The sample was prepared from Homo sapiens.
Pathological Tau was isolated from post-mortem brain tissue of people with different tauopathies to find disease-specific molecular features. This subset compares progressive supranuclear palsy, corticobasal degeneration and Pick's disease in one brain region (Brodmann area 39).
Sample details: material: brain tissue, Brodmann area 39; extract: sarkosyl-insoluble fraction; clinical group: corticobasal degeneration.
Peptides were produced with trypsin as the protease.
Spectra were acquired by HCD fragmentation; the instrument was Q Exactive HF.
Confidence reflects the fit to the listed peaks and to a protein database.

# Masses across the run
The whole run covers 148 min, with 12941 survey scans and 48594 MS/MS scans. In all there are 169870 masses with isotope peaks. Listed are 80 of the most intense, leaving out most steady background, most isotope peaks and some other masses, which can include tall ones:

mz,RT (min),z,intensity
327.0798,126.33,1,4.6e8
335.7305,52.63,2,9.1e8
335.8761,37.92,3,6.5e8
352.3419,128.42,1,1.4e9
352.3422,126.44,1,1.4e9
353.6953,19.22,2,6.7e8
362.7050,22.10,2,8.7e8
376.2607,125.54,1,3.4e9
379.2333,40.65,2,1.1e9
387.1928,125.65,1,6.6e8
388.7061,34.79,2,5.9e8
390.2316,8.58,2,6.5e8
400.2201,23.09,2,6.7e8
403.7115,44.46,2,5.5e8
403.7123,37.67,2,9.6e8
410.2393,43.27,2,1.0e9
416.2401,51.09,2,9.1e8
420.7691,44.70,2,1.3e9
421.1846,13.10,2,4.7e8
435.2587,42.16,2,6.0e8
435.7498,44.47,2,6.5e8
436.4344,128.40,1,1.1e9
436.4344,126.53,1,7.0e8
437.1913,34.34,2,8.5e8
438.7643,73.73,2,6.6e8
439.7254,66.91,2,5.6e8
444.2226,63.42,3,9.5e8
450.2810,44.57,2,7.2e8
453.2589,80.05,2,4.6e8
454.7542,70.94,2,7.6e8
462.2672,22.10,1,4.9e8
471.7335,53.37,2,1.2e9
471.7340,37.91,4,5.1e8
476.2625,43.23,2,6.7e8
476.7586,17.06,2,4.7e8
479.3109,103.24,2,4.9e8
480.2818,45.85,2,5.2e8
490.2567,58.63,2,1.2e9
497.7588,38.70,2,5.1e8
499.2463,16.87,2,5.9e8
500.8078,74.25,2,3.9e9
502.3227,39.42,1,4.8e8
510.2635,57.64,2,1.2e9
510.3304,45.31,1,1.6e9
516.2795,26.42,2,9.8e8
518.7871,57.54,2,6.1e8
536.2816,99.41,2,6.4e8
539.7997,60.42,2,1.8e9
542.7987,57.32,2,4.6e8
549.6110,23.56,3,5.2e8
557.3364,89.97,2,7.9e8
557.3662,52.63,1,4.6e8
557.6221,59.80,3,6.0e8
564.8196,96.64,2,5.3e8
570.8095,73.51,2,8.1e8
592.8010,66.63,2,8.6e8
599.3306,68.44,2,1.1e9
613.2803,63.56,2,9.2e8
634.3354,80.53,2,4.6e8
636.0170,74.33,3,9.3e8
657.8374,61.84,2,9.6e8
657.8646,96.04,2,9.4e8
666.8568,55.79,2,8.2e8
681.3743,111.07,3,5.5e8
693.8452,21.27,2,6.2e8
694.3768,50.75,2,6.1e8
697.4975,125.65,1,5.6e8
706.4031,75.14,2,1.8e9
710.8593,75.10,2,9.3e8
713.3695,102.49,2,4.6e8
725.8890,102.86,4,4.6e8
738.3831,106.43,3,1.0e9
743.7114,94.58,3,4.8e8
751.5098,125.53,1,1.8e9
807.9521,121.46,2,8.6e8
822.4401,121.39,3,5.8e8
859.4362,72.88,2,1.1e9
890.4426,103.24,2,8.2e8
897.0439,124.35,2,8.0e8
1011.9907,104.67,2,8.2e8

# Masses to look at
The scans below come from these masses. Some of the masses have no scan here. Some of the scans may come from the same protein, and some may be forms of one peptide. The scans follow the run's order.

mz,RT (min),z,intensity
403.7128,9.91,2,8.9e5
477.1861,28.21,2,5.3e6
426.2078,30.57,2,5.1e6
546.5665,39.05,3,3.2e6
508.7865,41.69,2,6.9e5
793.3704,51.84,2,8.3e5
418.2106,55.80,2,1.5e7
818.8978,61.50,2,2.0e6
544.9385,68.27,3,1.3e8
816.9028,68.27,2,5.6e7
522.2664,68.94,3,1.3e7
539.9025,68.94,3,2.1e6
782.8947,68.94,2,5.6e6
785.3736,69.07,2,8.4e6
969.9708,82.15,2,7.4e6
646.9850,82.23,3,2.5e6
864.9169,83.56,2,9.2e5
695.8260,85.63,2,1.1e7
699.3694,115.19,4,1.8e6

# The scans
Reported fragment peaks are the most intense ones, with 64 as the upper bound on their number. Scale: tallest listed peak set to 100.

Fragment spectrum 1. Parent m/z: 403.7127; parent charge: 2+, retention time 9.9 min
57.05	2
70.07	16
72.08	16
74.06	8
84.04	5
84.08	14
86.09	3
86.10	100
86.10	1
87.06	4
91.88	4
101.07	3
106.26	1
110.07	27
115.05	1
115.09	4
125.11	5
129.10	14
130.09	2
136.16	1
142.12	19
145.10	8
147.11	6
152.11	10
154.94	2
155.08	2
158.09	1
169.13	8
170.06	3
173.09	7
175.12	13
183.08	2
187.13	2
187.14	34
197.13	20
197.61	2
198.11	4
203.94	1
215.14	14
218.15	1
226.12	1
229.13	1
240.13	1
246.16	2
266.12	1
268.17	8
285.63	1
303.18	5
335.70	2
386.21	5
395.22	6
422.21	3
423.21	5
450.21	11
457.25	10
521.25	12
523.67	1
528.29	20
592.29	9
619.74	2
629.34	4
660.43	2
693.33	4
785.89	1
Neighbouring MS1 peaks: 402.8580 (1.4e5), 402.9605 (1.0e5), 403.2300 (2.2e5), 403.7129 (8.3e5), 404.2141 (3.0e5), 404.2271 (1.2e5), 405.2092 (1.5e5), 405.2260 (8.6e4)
Ions assigned:
| m/z | ion |
|---|---|
| 175.12 | y1 |
| 303.18 | y2 |
| 450.21 | y3 |
| 521.25 | y4 |
| 592.29 | y5 |
| 215.14 | b2 |
| 158.09 | y1-NH3 |
| 386.21 | y3-CH4SO |
| 457.25 | y4-CH4SO |
| 528.29 | y5-CH4SO |
| 197.13 | b2-H2O |
| 268.17 | b3-H2O |
| 74.06 | a1 |
| 187.14 | a2 |
| 84.04 | immonium Q-NH3 |
| 86.10 | immonium L/I |
| 101.07 | immonium Q |
Match: TLAAM[+15.9949]QR
Confidence: 0.98
Other candidates: -
Protein: Integrator complex subunit 2 (INTS2, Q9H0H0)

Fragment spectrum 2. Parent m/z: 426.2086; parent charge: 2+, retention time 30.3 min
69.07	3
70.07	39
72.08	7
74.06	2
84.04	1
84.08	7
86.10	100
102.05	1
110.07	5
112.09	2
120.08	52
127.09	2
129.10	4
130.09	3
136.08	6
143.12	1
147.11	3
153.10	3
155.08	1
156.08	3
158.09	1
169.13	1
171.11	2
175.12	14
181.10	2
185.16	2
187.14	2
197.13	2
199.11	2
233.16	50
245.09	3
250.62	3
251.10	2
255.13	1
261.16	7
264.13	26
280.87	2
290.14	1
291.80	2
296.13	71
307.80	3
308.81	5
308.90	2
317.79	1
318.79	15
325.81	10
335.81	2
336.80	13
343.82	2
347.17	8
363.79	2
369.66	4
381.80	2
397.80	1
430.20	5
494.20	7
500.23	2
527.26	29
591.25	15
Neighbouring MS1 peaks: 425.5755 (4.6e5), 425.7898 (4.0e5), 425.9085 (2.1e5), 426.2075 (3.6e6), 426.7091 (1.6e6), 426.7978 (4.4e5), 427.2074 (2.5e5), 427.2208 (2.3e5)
Ions assigned:
| m/z | ion |
|---|---|
| 175.12 | y1 |
| 290.14 | y2 |
| 347.17 | y3 |
| 494.20 | y4 |
| 591.25 | y5 |
| 296.13 | y5²⁺ |
| 369.66 | y6²⁺ |
| 261.16 | b2 |
| 158.09 | y1-NH3 |
| 430.20 | y4-CH4SO |
| 527.26 | y5-CH4SO |
| 264.13 | y5-CH4SO²⁺ |
| 233.16 | a2 |
| 245.09 | int. PM[+15.9949] |
| 70.07 | immonium P |
| 86.10 | immonium L/I |
| 112.09 | immonium R-NH3 |
| 120.08 | immonium F |
Match: IFPM[+15.9949]GDR
Confidence: 0.99
Other candidates: -
Protein: Proteasome subunit beta type-3 (PSMB3, P49720)

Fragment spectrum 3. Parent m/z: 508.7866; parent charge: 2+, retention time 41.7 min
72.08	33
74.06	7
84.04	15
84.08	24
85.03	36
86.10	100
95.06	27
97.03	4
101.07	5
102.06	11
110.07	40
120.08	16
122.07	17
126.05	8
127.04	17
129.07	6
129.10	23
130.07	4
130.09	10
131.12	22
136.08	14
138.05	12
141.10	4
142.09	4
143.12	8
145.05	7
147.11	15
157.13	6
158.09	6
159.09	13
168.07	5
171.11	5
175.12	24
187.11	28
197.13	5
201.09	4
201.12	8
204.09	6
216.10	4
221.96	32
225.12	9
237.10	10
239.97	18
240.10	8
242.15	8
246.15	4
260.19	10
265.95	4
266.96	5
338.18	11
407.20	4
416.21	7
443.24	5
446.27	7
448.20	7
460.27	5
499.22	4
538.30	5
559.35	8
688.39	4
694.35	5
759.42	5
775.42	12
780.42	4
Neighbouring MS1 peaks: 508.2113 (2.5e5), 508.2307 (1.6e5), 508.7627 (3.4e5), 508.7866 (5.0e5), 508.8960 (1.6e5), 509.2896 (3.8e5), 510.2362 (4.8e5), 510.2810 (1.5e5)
Ions assigned:
| m/z | ion |
|---|---|
| 147.11 | y1 |
| 260.19 | y2 |
| 460.27 | y4 |
| 559.35 | y5 |
| 688.39 | y6 |
| 775.42 | y7 |
| 242.15 | b2 |
| 129.10 | y1-H2O |
| 130.09 | y1-NH3 |
| 443.24 | y8-H2O²⁺ |
| 225.12 | b2-NH3 |
| 72.08 | immonium V |
| 84.04 | immonium E-H2O |
| 84.08 | immonium K-NH3 |
| 86.10 | immonium L/I |
| 101.07 | immonium Q |
| 102.06 | immonium E |
Match: LQSEVAELK
Confidence: 0.90
Other candidates: -
Protein: IST1 homolog (IST1, P53990)

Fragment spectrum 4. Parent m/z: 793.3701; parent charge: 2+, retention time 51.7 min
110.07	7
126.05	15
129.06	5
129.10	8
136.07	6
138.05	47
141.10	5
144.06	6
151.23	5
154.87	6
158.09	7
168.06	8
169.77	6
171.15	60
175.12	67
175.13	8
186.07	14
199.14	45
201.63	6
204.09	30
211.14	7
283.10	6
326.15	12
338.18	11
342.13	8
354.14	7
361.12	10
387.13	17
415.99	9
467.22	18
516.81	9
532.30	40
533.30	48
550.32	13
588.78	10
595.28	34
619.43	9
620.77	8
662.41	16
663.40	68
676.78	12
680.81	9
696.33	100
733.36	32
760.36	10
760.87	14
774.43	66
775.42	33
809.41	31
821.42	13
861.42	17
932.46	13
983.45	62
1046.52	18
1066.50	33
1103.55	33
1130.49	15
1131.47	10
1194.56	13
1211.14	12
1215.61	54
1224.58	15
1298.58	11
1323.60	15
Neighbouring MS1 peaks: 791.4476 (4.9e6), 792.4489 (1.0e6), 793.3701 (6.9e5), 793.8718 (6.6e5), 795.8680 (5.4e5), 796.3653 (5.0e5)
Ions assigned:
| m/z | ion |
|---|---|
| 175.12 | y1 |
| 467.22 | y3 |
| 595.28 | y4 |
| 696.33 | y5 |
| 809.41 | y6 |
| 983.45 | y7 |
| 1130.49 | y8 |
| 199.14 | b2 |
| 158.09 | y1-NH3 |
| 620.77 | y9-H2O²⁺ |
| 1323.60 | y10-CH4SO |
| 171.15 | a2 |
| 136.07 | immonium Y |
Match: VVEQM[+15.9949]C[+71.0371]ITQYER
Confidence: 0.99
Other candidates: -
Protein: Major prion protein (PRNP, P04156)

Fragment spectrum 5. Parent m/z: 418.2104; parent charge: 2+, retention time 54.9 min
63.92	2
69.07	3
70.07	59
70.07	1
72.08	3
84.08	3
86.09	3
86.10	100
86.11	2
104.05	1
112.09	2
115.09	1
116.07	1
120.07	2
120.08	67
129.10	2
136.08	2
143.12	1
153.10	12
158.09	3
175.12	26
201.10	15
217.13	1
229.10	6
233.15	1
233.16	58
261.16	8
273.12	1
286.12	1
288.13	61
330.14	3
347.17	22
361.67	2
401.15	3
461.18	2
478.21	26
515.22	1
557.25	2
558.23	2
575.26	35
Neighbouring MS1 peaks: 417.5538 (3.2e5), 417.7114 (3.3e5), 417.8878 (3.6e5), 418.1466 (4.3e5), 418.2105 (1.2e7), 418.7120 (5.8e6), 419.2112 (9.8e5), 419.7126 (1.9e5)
Against scan 2, the neutral mass is about 16.00 Da lighter. The peaks in common include scan 2's b2, y1 and y3. Moved by the same mass, divided by the ion's charge: scan 2's y4 to 478.21, y5 to 575.26, y5²⁺ to 288.13, y6²⁺ to 361.67.
Ions assigned:
| m/z | ion |
|---|---|
| 175.12 | y1 |
| 347.17 | y3 |
| 478.21 | y4 |
| 575.26 | y5 |
| 288.13 | y5²⁺ |
| 361.67 | y6²⁺ |
| 261.16 | b2 |
| 158.09 | y1-NH3 |
| 273.12 | y2-NH3 |
| 330.14 | y3-NH3 |
| 461.18 | y4-NH3 |
| 557.25 | y5-H2O |
| 558.23 | y5-NH3 |
| 233.16 | a2 |
| 201.10 | int. PM-CO |
| 229.10 | int. PM |
| 286.12 | int. PMG |
| 401.15 | int. PMGD |
| 70.07 | immonium P |
| 86.10 | immonium L/I |
| 104.05 | immonium M |
| 112.09 | immonium R-NH3 |
| 120.08 | immonium F |
Match: IFPMGDR
Confidence: 0.99
Other candidates: -
Protein: Proteasome subunit beta type-3 (PSMB3, P49720)

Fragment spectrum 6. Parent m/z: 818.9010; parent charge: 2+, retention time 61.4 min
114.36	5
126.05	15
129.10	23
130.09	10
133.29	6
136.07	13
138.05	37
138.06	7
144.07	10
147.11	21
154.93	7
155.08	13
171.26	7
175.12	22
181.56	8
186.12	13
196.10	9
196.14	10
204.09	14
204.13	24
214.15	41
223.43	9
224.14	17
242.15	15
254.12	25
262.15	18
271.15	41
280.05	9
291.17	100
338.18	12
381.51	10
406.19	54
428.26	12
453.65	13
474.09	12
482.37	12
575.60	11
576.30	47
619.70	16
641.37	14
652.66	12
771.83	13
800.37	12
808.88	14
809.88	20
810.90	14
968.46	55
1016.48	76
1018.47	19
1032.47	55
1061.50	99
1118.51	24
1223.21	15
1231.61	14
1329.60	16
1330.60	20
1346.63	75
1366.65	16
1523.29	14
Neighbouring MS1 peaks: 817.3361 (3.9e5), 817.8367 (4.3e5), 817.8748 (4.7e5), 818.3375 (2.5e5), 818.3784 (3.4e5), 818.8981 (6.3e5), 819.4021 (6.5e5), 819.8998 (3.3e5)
Ions assigned:
| m/z | ion |
|---|---|
| 147.11 | y1 |
| 204.13 | y2 |
| 291.17 | y3 |
| 406.19 | y4 |
| 576.30 | y6 |
| 1366.65 | y13 |
| 271.15 | b2 |
| 1061.50 | b9 |
| 1118.51 | b10 |
| 1231.61 | b11 |
| 1346.63 | b12 |
| 129.10 | y1-H2O |
| 130.09 | y1-NH3 |
| 186.12 | y2-H2O |
| 254.12 | b2-NH3 |
| 1329.60 | b12-NH3 |
| 809.88 | precursor-H2O²⁺ |
| 1330.60 | b12-NH3 13C |
Match: NRPTSISW[+3.9949]DGLDSGK
Confidence: 0.80
Other candidates: something else - 0.20
Protein: Phosphatidylethanolamine-binding protein 1 (PEBP1, P30086), if the peptide is right

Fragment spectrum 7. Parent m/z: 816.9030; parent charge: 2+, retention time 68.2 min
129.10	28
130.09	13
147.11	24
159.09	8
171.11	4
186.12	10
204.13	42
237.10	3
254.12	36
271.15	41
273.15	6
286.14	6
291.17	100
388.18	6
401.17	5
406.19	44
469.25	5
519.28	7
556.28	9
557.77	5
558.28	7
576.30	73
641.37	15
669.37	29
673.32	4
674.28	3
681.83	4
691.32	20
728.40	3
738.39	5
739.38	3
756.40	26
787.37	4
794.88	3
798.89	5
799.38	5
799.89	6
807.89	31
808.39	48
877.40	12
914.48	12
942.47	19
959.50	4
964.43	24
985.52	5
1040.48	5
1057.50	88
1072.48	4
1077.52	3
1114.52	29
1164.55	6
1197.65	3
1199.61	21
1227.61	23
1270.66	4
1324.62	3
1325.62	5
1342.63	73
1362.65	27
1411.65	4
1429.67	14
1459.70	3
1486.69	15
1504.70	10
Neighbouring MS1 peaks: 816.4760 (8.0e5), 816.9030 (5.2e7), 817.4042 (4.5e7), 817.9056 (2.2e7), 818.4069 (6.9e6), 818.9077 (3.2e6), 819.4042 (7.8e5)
Ions assigned:
| m/z | ion |
|---|---|
| 147.11 | y1 |
| 204.13 | y2 |
| 291.17 | y3 |
| 406.19 | y4 |
| 519.28 | y5 |
| 576.30 | y6 |
| 691.32 | y7 |
| 877.40 | y8 |
| 964.43 | y9 |
| 1077.52 | y10 |
| 1164.55 | y11 |
| 1362.65 | y13 |
| 681.83 | y13²⁺ |
| 271.15 | b2 |
| 469.25 | b4 |
| 556.28 | b5 |
| 669.37 | b6 |
| 756.40 | b7 |
| 942.47 | b8 |
| 1057.50 | b9 |
| 1114.52 | b10 |
| 557.77 | b10²⁺ |
| 1227.61 | b11 |
| 1342.63 | b12 |
| 1429.67 | b13 |
| 1486.69 | b14 |
| 129.10 | y1-H2O |
| 130.09 | y1-NH3 |
| 186.12 | y2-H2O |
| 273.15 | y3-H2O |
| 388.18 | y4-H2O |
| 558.28 | y6-H2O |
| 673.32 | y7-H2O |
| 254.12 | b2-NH3 |
| 738.39 | b7-H2O |
| 1040.48 | b9-NH3 |
| 1324.62 | b12-H2O |
| 1325.62 | b12-NH3 |
| 1411.65 | b13-H2O |
| 641.37 | a6 |
| 728.40 | a7 |
| 914.48 | a8 |
| 1199.61 | a11 |
| 807.89 | precursor-H2O²⁺ |
| 808.39 | precursor-NH3²⁺ |
| 171.11 | int. GL |
| 286.14 | int. PTS |
| 401.17 | int. DGLD |
| 159.09 | immonium W |
Match: NRPTSISWDGLDSGK
Confidence: 0.99
Other candidates: -
Protein: Phosphatidylethanolamine-binding protein 1 (PEBP1, P30086)

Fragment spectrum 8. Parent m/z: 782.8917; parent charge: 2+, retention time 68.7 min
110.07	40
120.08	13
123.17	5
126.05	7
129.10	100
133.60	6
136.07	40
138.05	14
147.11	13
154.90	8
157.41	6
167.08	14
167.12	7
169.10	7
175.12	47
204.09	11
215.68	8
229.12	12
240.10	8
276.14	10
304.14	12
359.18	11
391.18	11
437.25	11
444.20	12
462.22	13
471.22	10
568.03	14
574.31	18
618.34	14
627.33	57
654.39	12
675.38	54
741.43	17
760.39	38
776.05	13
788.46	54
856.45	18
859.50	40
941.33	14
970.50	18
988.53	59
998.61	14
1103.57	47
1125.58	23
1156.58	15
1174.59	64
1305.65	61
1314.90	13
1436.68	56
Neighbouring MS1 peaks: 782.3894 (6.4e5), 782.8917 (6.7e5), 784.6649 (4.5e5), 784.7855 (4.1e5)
Ions assigned:
| m/z | ion |
|---|---|
| 175.12 | y1 |
| 675.38 | y7 |
| 788.46 | y8 |
| 859.50 | y9 |
| 988.53 | y10 |
| 1103.57 | y11 |
| 1174.59 | y12 |
| 1305.65 | y13 |
| 1436.68 | y14 |
| 391.18 | b3 |
| 462.22 | b4 |
| 1156.58 | y12-H2O |
| 444.20 | b4-H2O |
Match: KMMADEALGSGLVSR
Confidence: 0.99
Other candidates: -
Protein: Delta(3,5)-Delta(2,4)-dienoyl-CoA isomerase, mitochondrial (ECH1, Q13011)

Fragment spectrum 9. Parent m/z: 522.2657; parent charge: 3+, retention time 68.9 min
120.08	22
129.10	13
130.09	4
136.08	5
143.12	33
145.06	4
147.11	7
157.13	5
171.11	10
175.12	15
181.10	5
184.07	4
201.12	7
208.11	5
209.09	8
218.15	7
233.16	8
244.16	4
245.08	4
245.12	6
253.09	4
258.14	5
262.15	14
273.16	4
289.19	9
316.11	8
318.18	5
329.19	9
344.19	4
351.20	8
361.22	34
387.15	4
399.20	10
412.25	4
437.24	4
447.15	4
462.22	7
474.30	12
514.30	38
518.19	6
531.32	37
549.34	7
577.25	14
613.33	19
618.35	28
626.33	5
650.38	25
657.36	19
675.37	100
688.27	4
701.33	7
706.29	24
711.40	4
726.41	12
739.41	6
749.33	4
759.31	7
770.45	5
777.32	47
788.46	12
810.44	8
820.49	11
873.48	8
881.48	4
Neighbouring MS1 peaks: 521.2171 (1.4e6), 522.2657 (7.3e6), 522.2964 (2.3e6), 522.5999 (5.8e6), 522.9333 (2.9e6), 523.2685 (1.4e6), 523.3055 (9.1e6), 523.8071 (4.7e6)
Same neutral mass as scan 8, in a different charge state and at about the same time. Shared peaks include scan 8's b4, y1, y7 and y8.
Ions assigned:
| m/z | ion |
|---|---|
| 175.12 | y1 |
| 262.15 | y2 |
| 361.22 | y3 |
| 474.30 | y4 |
| 531.32 | y5 |
| 618.35 | y6 |
| 675.37 | y7 |
| 788.46 | y8 |
| 462.22 | b4 |
| 577.25 | b5 |
| 706.29 | b6 |
| 777.32 | b7 |
| 245.12 | y2-NH3 |
| 344.19 | y3-NH3 |
| 514.30 | y5-NH3 |
| 657.36 | y7-H2O |
| 329.19 | y7-H2O²⁺ |
| 770.45 | y8-H2O |
| 688.27 | b6-H2O |
| 759.31 | b7-H2O |
| 749.33 | a7 |
| 143.12 | int. LG-CO |
| 145.06 | int. GS |
| 171.11 | int. LG |
| 245.08 | int. DE |
| 258.14 | int. LGS |
| 316.11 | int. ADE |
| 387.15 | int. ADEA |
| 447.15 | int. MADE |
Match: KMMADEALGSGLVSR
Confidence: 0.99
Other candidates: -
Protein: Delta(3,5)-Delta(2,4)-dienoyl-CoA isomerase, mitochondrial (ECH1, Q13011)

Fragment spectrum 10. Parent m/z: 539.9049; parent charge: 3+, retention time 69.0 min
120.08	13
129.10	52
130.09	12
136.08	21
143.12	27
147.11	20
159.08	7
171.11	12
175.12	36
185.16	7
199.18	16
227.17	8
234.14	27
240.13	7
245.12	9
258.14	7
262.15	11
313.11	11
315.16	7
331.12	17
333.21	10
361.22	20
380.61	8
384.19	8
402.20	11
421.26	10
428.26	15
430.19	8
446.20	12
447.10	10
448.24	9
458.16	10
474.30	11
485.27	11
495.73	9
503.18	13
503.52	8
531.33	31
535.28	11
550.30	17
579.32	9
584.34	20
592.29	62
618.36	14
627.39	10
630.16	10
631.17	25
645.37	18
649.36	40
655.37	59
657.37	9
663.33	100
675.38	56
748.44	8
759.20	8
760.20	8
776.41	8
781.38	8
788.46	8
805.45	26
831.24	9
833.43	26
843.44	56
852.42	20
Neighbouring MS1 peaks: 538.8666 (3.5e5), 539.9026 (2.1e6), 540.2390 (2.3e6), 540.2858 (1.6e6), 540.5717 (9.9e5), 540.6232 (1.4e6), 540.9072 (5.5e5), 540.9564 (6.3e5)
Against scan 9, the neutral mass is about 52.92 Da heavier. Shared peaks include scan 9's y1, y2, y3, y4, y5, y6, y7 and y8. Moved by the same mass: that scan's b5 to 630.16, b6 to 759.20.
Ions assigned:
| m/z | ion |
|---|---|
| 175.12 | y1 |
| 262.15 | y2 |
| 361.22 | y3 |
| 474.30 | y4 |
| 531.33 | y5 |
| 618.36 | y6 |
| 675.38 | y7 |
| 788.46 | y8 |
| 630.16 | b5 |
| 759.20 | b6 |
| 245.12 | y2-NH3 |
| 657.37 | y7-H2O |
Match: KMMADEALGSGLVSR with an iron(III) ion in place of three protons (+52.911 Da); the site is not settled
Confidence: 0.90
Other candidates: -
Protein: Delta(3,5)-Delta(2,4)-dienoyl-CoA isomerase, mitochondrial (ECH1, Q13011)

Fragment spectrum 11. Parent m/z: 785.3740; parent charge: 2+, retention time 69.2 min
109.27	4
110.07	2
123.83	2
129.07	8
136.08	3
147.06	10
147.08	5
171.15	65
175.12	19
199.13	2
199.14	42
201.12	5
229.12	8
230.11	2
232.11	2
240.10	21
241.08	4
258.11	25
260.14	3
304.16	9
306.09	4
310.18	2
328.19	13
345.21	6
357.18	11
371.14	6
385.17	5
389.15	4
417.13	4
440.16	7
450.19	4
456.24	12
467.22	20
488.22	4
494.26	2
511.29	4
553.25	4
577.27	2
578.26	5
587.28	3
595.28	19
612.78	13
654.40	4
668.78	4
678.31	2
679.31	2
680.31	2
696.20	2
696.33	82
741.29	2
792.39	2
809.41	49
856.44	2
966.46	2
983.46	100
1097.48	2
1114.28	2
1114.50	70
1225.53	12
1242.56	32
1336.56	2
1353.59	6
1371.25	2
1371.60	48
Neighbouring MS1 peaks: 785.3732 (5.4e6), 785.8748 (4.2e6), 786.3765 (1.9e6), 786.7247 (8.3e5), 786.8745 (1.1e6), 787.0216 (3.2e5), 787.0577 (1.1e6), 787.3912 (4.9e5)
Compared with scan 4, this peptide measures about 15.99 Da lighter. The peaks in common include scan 4's b2, y1, y3, y4, y5, y6 and y7. Shifted by that mass: that scan's y8 to 1114.50.
Ions assigned:
| m/z | ion |
|---|---|
| 175.12 | y1 |
| 304.16 | y2 |
| 467.22 | y3 |
| 595.28 | y4 |
| 696.33 | y5 |
| 809.41 | y6 |
| 983.46 | y7 |
| 1114.50 | y8 |
| 1242.56 | y9 |
| 1371.60 | y10 |
| 199.14 | b2 |
| 328.19 | b3 |
| 456.24 | b4 |
| 587.28 | b5 |
| 450.19 | y3-NH3 |
| 577.27 | y4-H2O |
| 578.26 | y4-NH3 |
| 678.31 | y5-H2O |
| 679.31 | y5-NH3 |
| 792.39 | y6-NH3 |
| 1097.48 | y8-NH3 |
| 1225.53 | y9-NH3 |
| 612.78 | y9-H2O²⁺ |
| 1353.59 | y10-H2O |
| 310.18 | b3-H2O |
| 171.15 | a2 |
| 201.12 | int. VE-CO |
| 229.12 | int. VE |
| 230.11 | int. TQ |
| 240.10 | int. EQ-H2O |
| 258.11 | int. EQ |
| 306.09 | int. MC[+71.0371] |
| 357.18 | int. VEQ |
| 371.14 | int. EQM-H2O |
| 389.15 | int. EQM |
| 488.22 | int. VEQM |
| 136.08 | immonium Y |
Match: VVEQMC[+71.0371]ITQYER
Confidence: 0.99
Other candidates: -
Protein: Major prion protein (PRNP, P04156)

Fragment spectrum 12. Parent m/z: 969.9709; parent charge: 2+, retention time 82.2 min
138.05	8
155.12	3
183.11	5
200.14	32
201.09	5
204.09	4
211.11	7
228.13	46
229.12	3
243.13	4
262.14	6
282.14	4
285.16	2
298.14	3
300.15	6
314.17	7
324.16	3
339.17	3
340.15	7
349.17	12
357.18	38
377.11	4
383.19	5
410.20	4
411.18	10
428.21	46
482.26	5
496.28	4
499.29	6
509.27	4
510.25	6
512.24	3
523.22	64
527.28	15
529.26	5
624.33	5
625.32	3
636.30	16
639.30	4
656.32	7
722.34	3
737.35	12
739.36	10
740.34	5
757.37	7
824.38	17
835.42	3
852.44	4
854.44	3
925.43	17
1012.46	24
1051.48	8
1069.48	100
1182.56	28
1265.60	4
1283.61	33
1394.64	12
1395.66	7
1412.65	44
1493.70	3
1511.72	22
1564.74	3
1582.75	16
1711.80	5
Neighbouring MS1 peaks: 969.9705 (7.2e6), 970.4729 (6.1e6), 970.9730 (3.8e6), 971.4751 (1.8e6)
Ions assigned:
| m/z | ion |
|---|---|
| 262.14 | y2 |
| 349.17 | y3 |
| 523.22 | y4 |
| 636.30 | y5 |
| 737.35 | y6 |
| 824.38 | y7 |
| 925.43 | y8 |
| 1012.46 | y9 |
| 1069.48 | y10 |
| 1182.56 | y11 |
| 1283.61 | y12 |
| 1412.65 | y13 |
| 1511.72 | y14 |
| 1582.75 | y15 |
| 1711.80 | y16 |
| 228.13 | b2 |
| 357.18 | b3 |
| 428.21 | b4 |
| 527.28 | b5 |
| 656.32 | b6 |
| 757.37 | b7 |
| 1051.48 | y10-H2O |
| 1265.60 | y12-H2O |
| 1394.64 | y13-H2O |
| 1564.74 | y15-H2O |
| 211.11 | b2-NH3 |
| 339.17 | b3-H2O |
| 340.15 | b3-NH3 |
| 410.20 | b4-H2O |
| 411.18 | b4-NH3 |
| 509.27 | b5-H2O |
| 510.25 | b5-NH3 |
| 639.30 | b6-NH3 |
| 739.36 | b7-H2O |
| 740.34 | b7-NH3 |
| 852.44 | b8-H2O |
| 200.14 | a2 |
| 499.29 | a5 |
| 201.09 | int. EA |
| 229.12 | int. VE |
| 243.13 | int. LE |
| 282.14 | int. EAV-H2O |
| 300.15 | int. EAV |
| 314.17 | int. LEA |
| 377.11 | int. C[+71.0371]SD |
Match: NLEAVETLGSTSTIC[+71.0371]SDK
Confidence: 0.99
Other candidates: -
Protein: Sodium/potassium-transporting ATPase subunit alpha-1 (ATP1A1, P05023) (or a close relative)

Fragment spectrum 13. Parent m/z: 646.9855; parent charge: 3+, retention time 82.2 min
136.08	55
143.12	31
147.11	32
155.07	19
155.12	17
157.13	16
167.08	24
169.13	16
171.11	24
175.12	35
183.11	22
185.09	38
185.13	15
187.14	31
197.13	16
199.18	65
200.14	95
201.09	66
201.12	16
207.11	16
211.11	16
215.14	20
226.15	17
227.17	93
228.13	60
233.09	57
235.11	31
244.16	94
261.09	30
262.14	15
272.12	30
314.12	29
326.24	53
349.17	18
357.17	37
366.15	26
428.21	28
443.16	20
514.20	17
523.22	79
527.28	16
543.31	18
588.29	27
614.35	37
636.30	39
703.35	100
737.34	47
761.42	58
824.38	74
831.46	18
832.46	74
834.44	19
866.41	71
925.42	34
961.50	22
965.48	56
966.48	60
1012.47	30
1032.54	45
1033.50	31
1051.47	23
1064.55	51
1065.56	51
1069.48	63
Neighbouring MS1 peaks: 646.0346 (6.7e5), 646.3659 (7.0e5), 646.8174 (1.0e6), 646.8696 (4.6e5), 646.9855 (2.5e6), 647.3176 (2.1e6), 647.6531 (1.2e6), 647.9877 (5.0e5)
Same neutral mass as scan 12, in a different charge state and at about the same time. Shared peaks include that scan's y3, y4, y5, y6, y7, y8, y9 and y10.
Ions assigned:
| m/z | ion |
|---|---|
| 147.11 | y1 |
| 262.14 | y2 |
| 349.17 | y3 |
| 523.22 | y4 |
| 636.30 | y5 |
| 737.34 | y6 |
| 824.38 | y7 |
| 925.42 | y8 |
| 1012.47 | y9 |
| 1069.48 | y10 |
| 228.13 | b2 |
| 357.17 | b3 |
| 428.21 | b4 |
| 527.28 | b5 |
| 1051.47 | y10-H2O |
| 211.11 | b2-NH3 |
| 200.14 | a2 |
Match: NLEAVETLGSTSTIC[+71.0371]SDK
Confidence: 0.99
Other candidates: -
Protein: Sodium/potassium-transporting ATPase subunit alpha-1 (ATP1A1, P05023) (or a close relative)

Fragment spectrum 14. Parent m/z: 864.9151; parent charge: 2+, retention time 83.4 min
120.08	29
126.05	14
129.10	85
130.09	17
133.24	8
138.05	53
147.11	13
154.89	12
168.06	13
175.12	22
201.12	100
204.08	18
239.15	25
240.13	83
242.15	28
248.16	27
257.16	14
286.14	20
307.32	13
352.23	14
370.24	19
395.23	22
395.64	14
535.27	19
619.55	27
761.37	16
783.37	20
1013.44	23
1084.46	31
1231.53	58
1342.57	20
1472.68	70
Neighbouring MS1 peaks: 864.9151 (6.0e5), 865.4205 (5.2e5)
Ions assigned:
| m/z | ion |
|---|---|
| 147.11 | y1 |
| 248.16 | y2 |
| 395.23 | y3 |
| 783.37 | y6 |
| 1013.44 | y8 |
| 1084.46 | y9 |
| 1231.53 | y10 |
| 1472.68 | y12 |
| 257.16 | b2 |
| 370.24 | b3 |
| 129.10 | y1-H2O |
| 130.09 | y1-NH3 |
| 1342.57 | y11-NH3 |
| 239.15 | b2-H2O |
| 240.13 | b2-NH3 |
| 352.23 | b3-H2O |
| 242.15 | int. QI |
| 120.08 | immonium F |
Match: KQIQFADDMQEFTK
Confidence: 0.99
Other candidates: -
Protein: S-adenosylhomocysteine hydrolase-like protein 1 (AHCYL1, O43865)

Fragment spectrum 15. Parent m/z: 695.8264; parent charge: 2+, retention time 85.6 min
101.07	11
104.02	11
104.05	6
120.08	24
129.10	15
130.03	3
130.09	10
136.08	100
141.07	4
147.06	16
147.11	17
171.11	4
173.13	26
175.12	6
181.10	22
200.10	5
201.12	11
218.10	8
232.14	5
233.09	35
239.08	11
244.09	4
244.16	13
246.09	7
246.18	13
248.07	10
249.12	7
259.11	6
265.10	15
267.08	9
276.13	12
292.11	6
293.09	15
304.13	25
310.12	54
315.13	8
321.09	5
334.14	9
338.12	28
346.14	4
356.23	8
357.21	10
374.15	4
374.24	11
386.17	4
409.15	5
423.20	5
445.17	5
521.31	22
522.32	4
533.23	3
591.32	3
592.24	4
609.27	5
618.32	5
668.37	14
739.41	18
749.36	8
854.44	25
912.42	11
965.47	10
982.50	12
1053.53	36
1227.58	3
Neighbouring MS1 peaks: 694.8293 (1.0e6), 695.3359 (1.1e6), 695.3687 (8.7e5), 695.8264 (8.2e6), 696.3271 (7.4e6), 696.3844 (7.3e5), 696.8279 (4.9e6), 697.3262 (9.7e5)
Ions assigned:
| m/z | ion |
|---|---|
| 147.11 | y1 |
| 246.18 | y2 |
| 374.24 | y3 |
| 521.31 | y4 |
| 668.37 | y5 |
| 739.41 | y6 |
| 854.44 | y7 |
| 982.50 | y8 |
| 1053.53 | y9 |
| 1227.58 | y10 |
| 338.12 | b2 |
| 409.15 | b3 |
| 129.10 | y1-H2O |
| 130.09 | y1-NH3 |
| 356.23 | y3-H2O |
| 357.21 | y3-NH3 |
| 965.47 | y8-NH3 |
| 310.12 | a2 |
| 200.10 | int. AQ |
| 218.10 | int. C[+71.0371]A-CO |
| 244.09 | int. QD |
| 246.09 | int. C[+71.0371]A |
| 276.13 | int. FQ |
| 315.13 | int. AQD |
| 334.14 | int. DAF |
| 374.15 | int. C[+71.0371]AQ |
| 386.17 | int. AQDA |
| 423.20 | int. FFQ |
| 101.07 | immonium Q |
| 120.08 | immonium F |
| 136.08 | immonium Y |
Match: YC[+71.0371]AQDAFFQVK
Confidence: 0.99
Other candidates: -
Protein: Delta(3,5)-Delta(2,4)-dienoyl-CoA isomerase, mitochondrial (ECH1, Q13011)

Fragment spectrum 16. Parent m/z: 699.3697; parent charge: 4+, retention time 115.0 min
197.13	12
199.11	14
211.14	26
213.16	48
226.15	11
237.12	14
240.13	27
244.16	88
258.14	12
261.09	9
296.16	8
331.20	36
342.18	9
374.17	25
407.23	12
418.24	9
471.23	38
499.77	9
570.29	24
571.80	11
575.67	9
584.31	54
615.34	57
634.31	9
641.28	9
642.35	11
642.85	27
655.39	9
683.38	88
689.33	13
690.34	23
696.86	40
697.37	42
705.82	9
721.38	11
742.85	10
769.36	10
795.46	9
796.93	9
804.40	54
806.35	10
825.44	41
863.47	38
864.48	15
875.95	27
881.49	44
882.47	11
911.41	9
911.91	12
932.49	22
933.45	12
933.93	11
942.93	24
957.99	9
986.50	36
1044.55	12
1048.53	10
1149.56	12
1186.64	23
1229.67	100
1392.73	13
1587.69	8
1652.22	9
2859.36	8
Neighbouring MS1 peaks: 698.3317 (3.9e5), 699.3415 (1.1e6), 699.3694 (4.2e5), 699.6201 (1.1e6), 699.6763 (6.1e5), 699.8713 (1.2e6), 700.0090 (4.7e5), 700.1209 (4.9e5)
Ions assigned:
| m/z | ion |
|---|---|
| 244.16 | y2 |
| 407.23 | y3 |
| 804.40 | y6 |
| 932.49 | y7 |
| 1229.67 | y10 |
| 615.34 | y10²⁺ |
| 1392.73 | y11 |
| 696.86 | y11²⁺ |
| 796.93 | y13²⁺ |
| 825.44 | y14²⁺ |
| 875.95 | y15²⁺ |
| 584.31 | y15³⁺ |
| 197.13 | b2 |
| 570.29 | b5 |
| 683.38 | b6 |
| 881.49 | b8 |
| 1044.55 | b9 |
| 226.15 | y2-H2O |
| 690.34 | y5-NH3 |
| 863.47 | b8-H2O |
| 655.39 | a6 |
| 199.11 | int. PT |
| 211.14 | int. PI |
| 240.13 | int. GSI-H2O |
| 258.14 | int. GSI |
| 261.09 | int. ME |
| 342.18 | int. PIM |
| 374.17 | int. IME |
| 471.23 | int. PIME |
| 697.37 | y11²⁺ 13C |
Match: VPIMELPTYTGSIYPTVKPYHYPK
Confidence: 0.99
Other candidates: -
Protein: A-type potassium channel modulatory protein DPP6 (DPP6, P42658)

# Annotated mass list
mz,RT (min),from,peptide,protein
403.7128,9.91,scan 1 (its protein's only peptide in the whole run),TLAAM[+15.9949]QR,INTS2 (rests on one peptide)
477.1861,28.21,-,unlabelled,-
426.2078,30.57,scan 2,IFPM[+15.9949]GDR,PSMB3
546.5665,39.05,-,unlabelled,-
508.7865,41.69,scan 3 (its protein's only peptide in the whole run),LQSEVAELK,IST1 (rests on one peptide)
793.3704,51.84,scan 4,VVEQM[+15.9949]C[+71.0371]ITQYER,PRNP
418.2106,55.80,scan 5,IFPMGDR,PSMB3
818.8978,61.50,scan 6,NRPTSISW[+3.9949]DGLDSGK (uncertain),"PEBP1, if the peptide is right"
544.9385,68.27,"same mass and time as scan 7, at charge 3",NRPTSISWDGLDSGK,PEBP1
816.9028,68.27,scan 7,NRPTSISWDGLDSGK,PEBP1
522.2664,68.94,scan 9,KMMADEALGSGLVSR,ECH1
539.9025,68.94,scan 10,"KMMADEALGSGLVSR plus an iron(III) ion in place of three protons (+52.911 Da), site not determined",ECH1
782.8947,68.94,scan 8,KMMADEALGSGLVSR,ECH1
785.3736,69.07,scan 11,VVEQMC[+71.0371]ITQYER,PRNP
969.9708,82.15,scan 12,NLEAVETLGSTSTIC[+71.0371]SDK,ATP1A1 (or a close relative)
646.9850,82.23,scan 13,NLEAVETLGSTSTIC[+71.0371]SDK,ATP1A1 (or a close relative)
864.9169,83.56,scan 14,KQIQFADDMQEFTK,AHCYL1
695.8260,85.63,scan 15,YC[+71.0371]AQDAFFQVK,ECH1
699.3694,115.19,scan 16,VPIMELPTYTGSIYPTVKPYHYPK,DPP6

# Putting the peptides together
- Scans 8, 9, 10 and 15: 2 peptides of Delta(3,5)-Delta(2,4)-dienoyl-CoA isomerase, mitochondrial (ECH1, Q13011). These scans cover residues 186-196 and 231-245 of its 328 residues.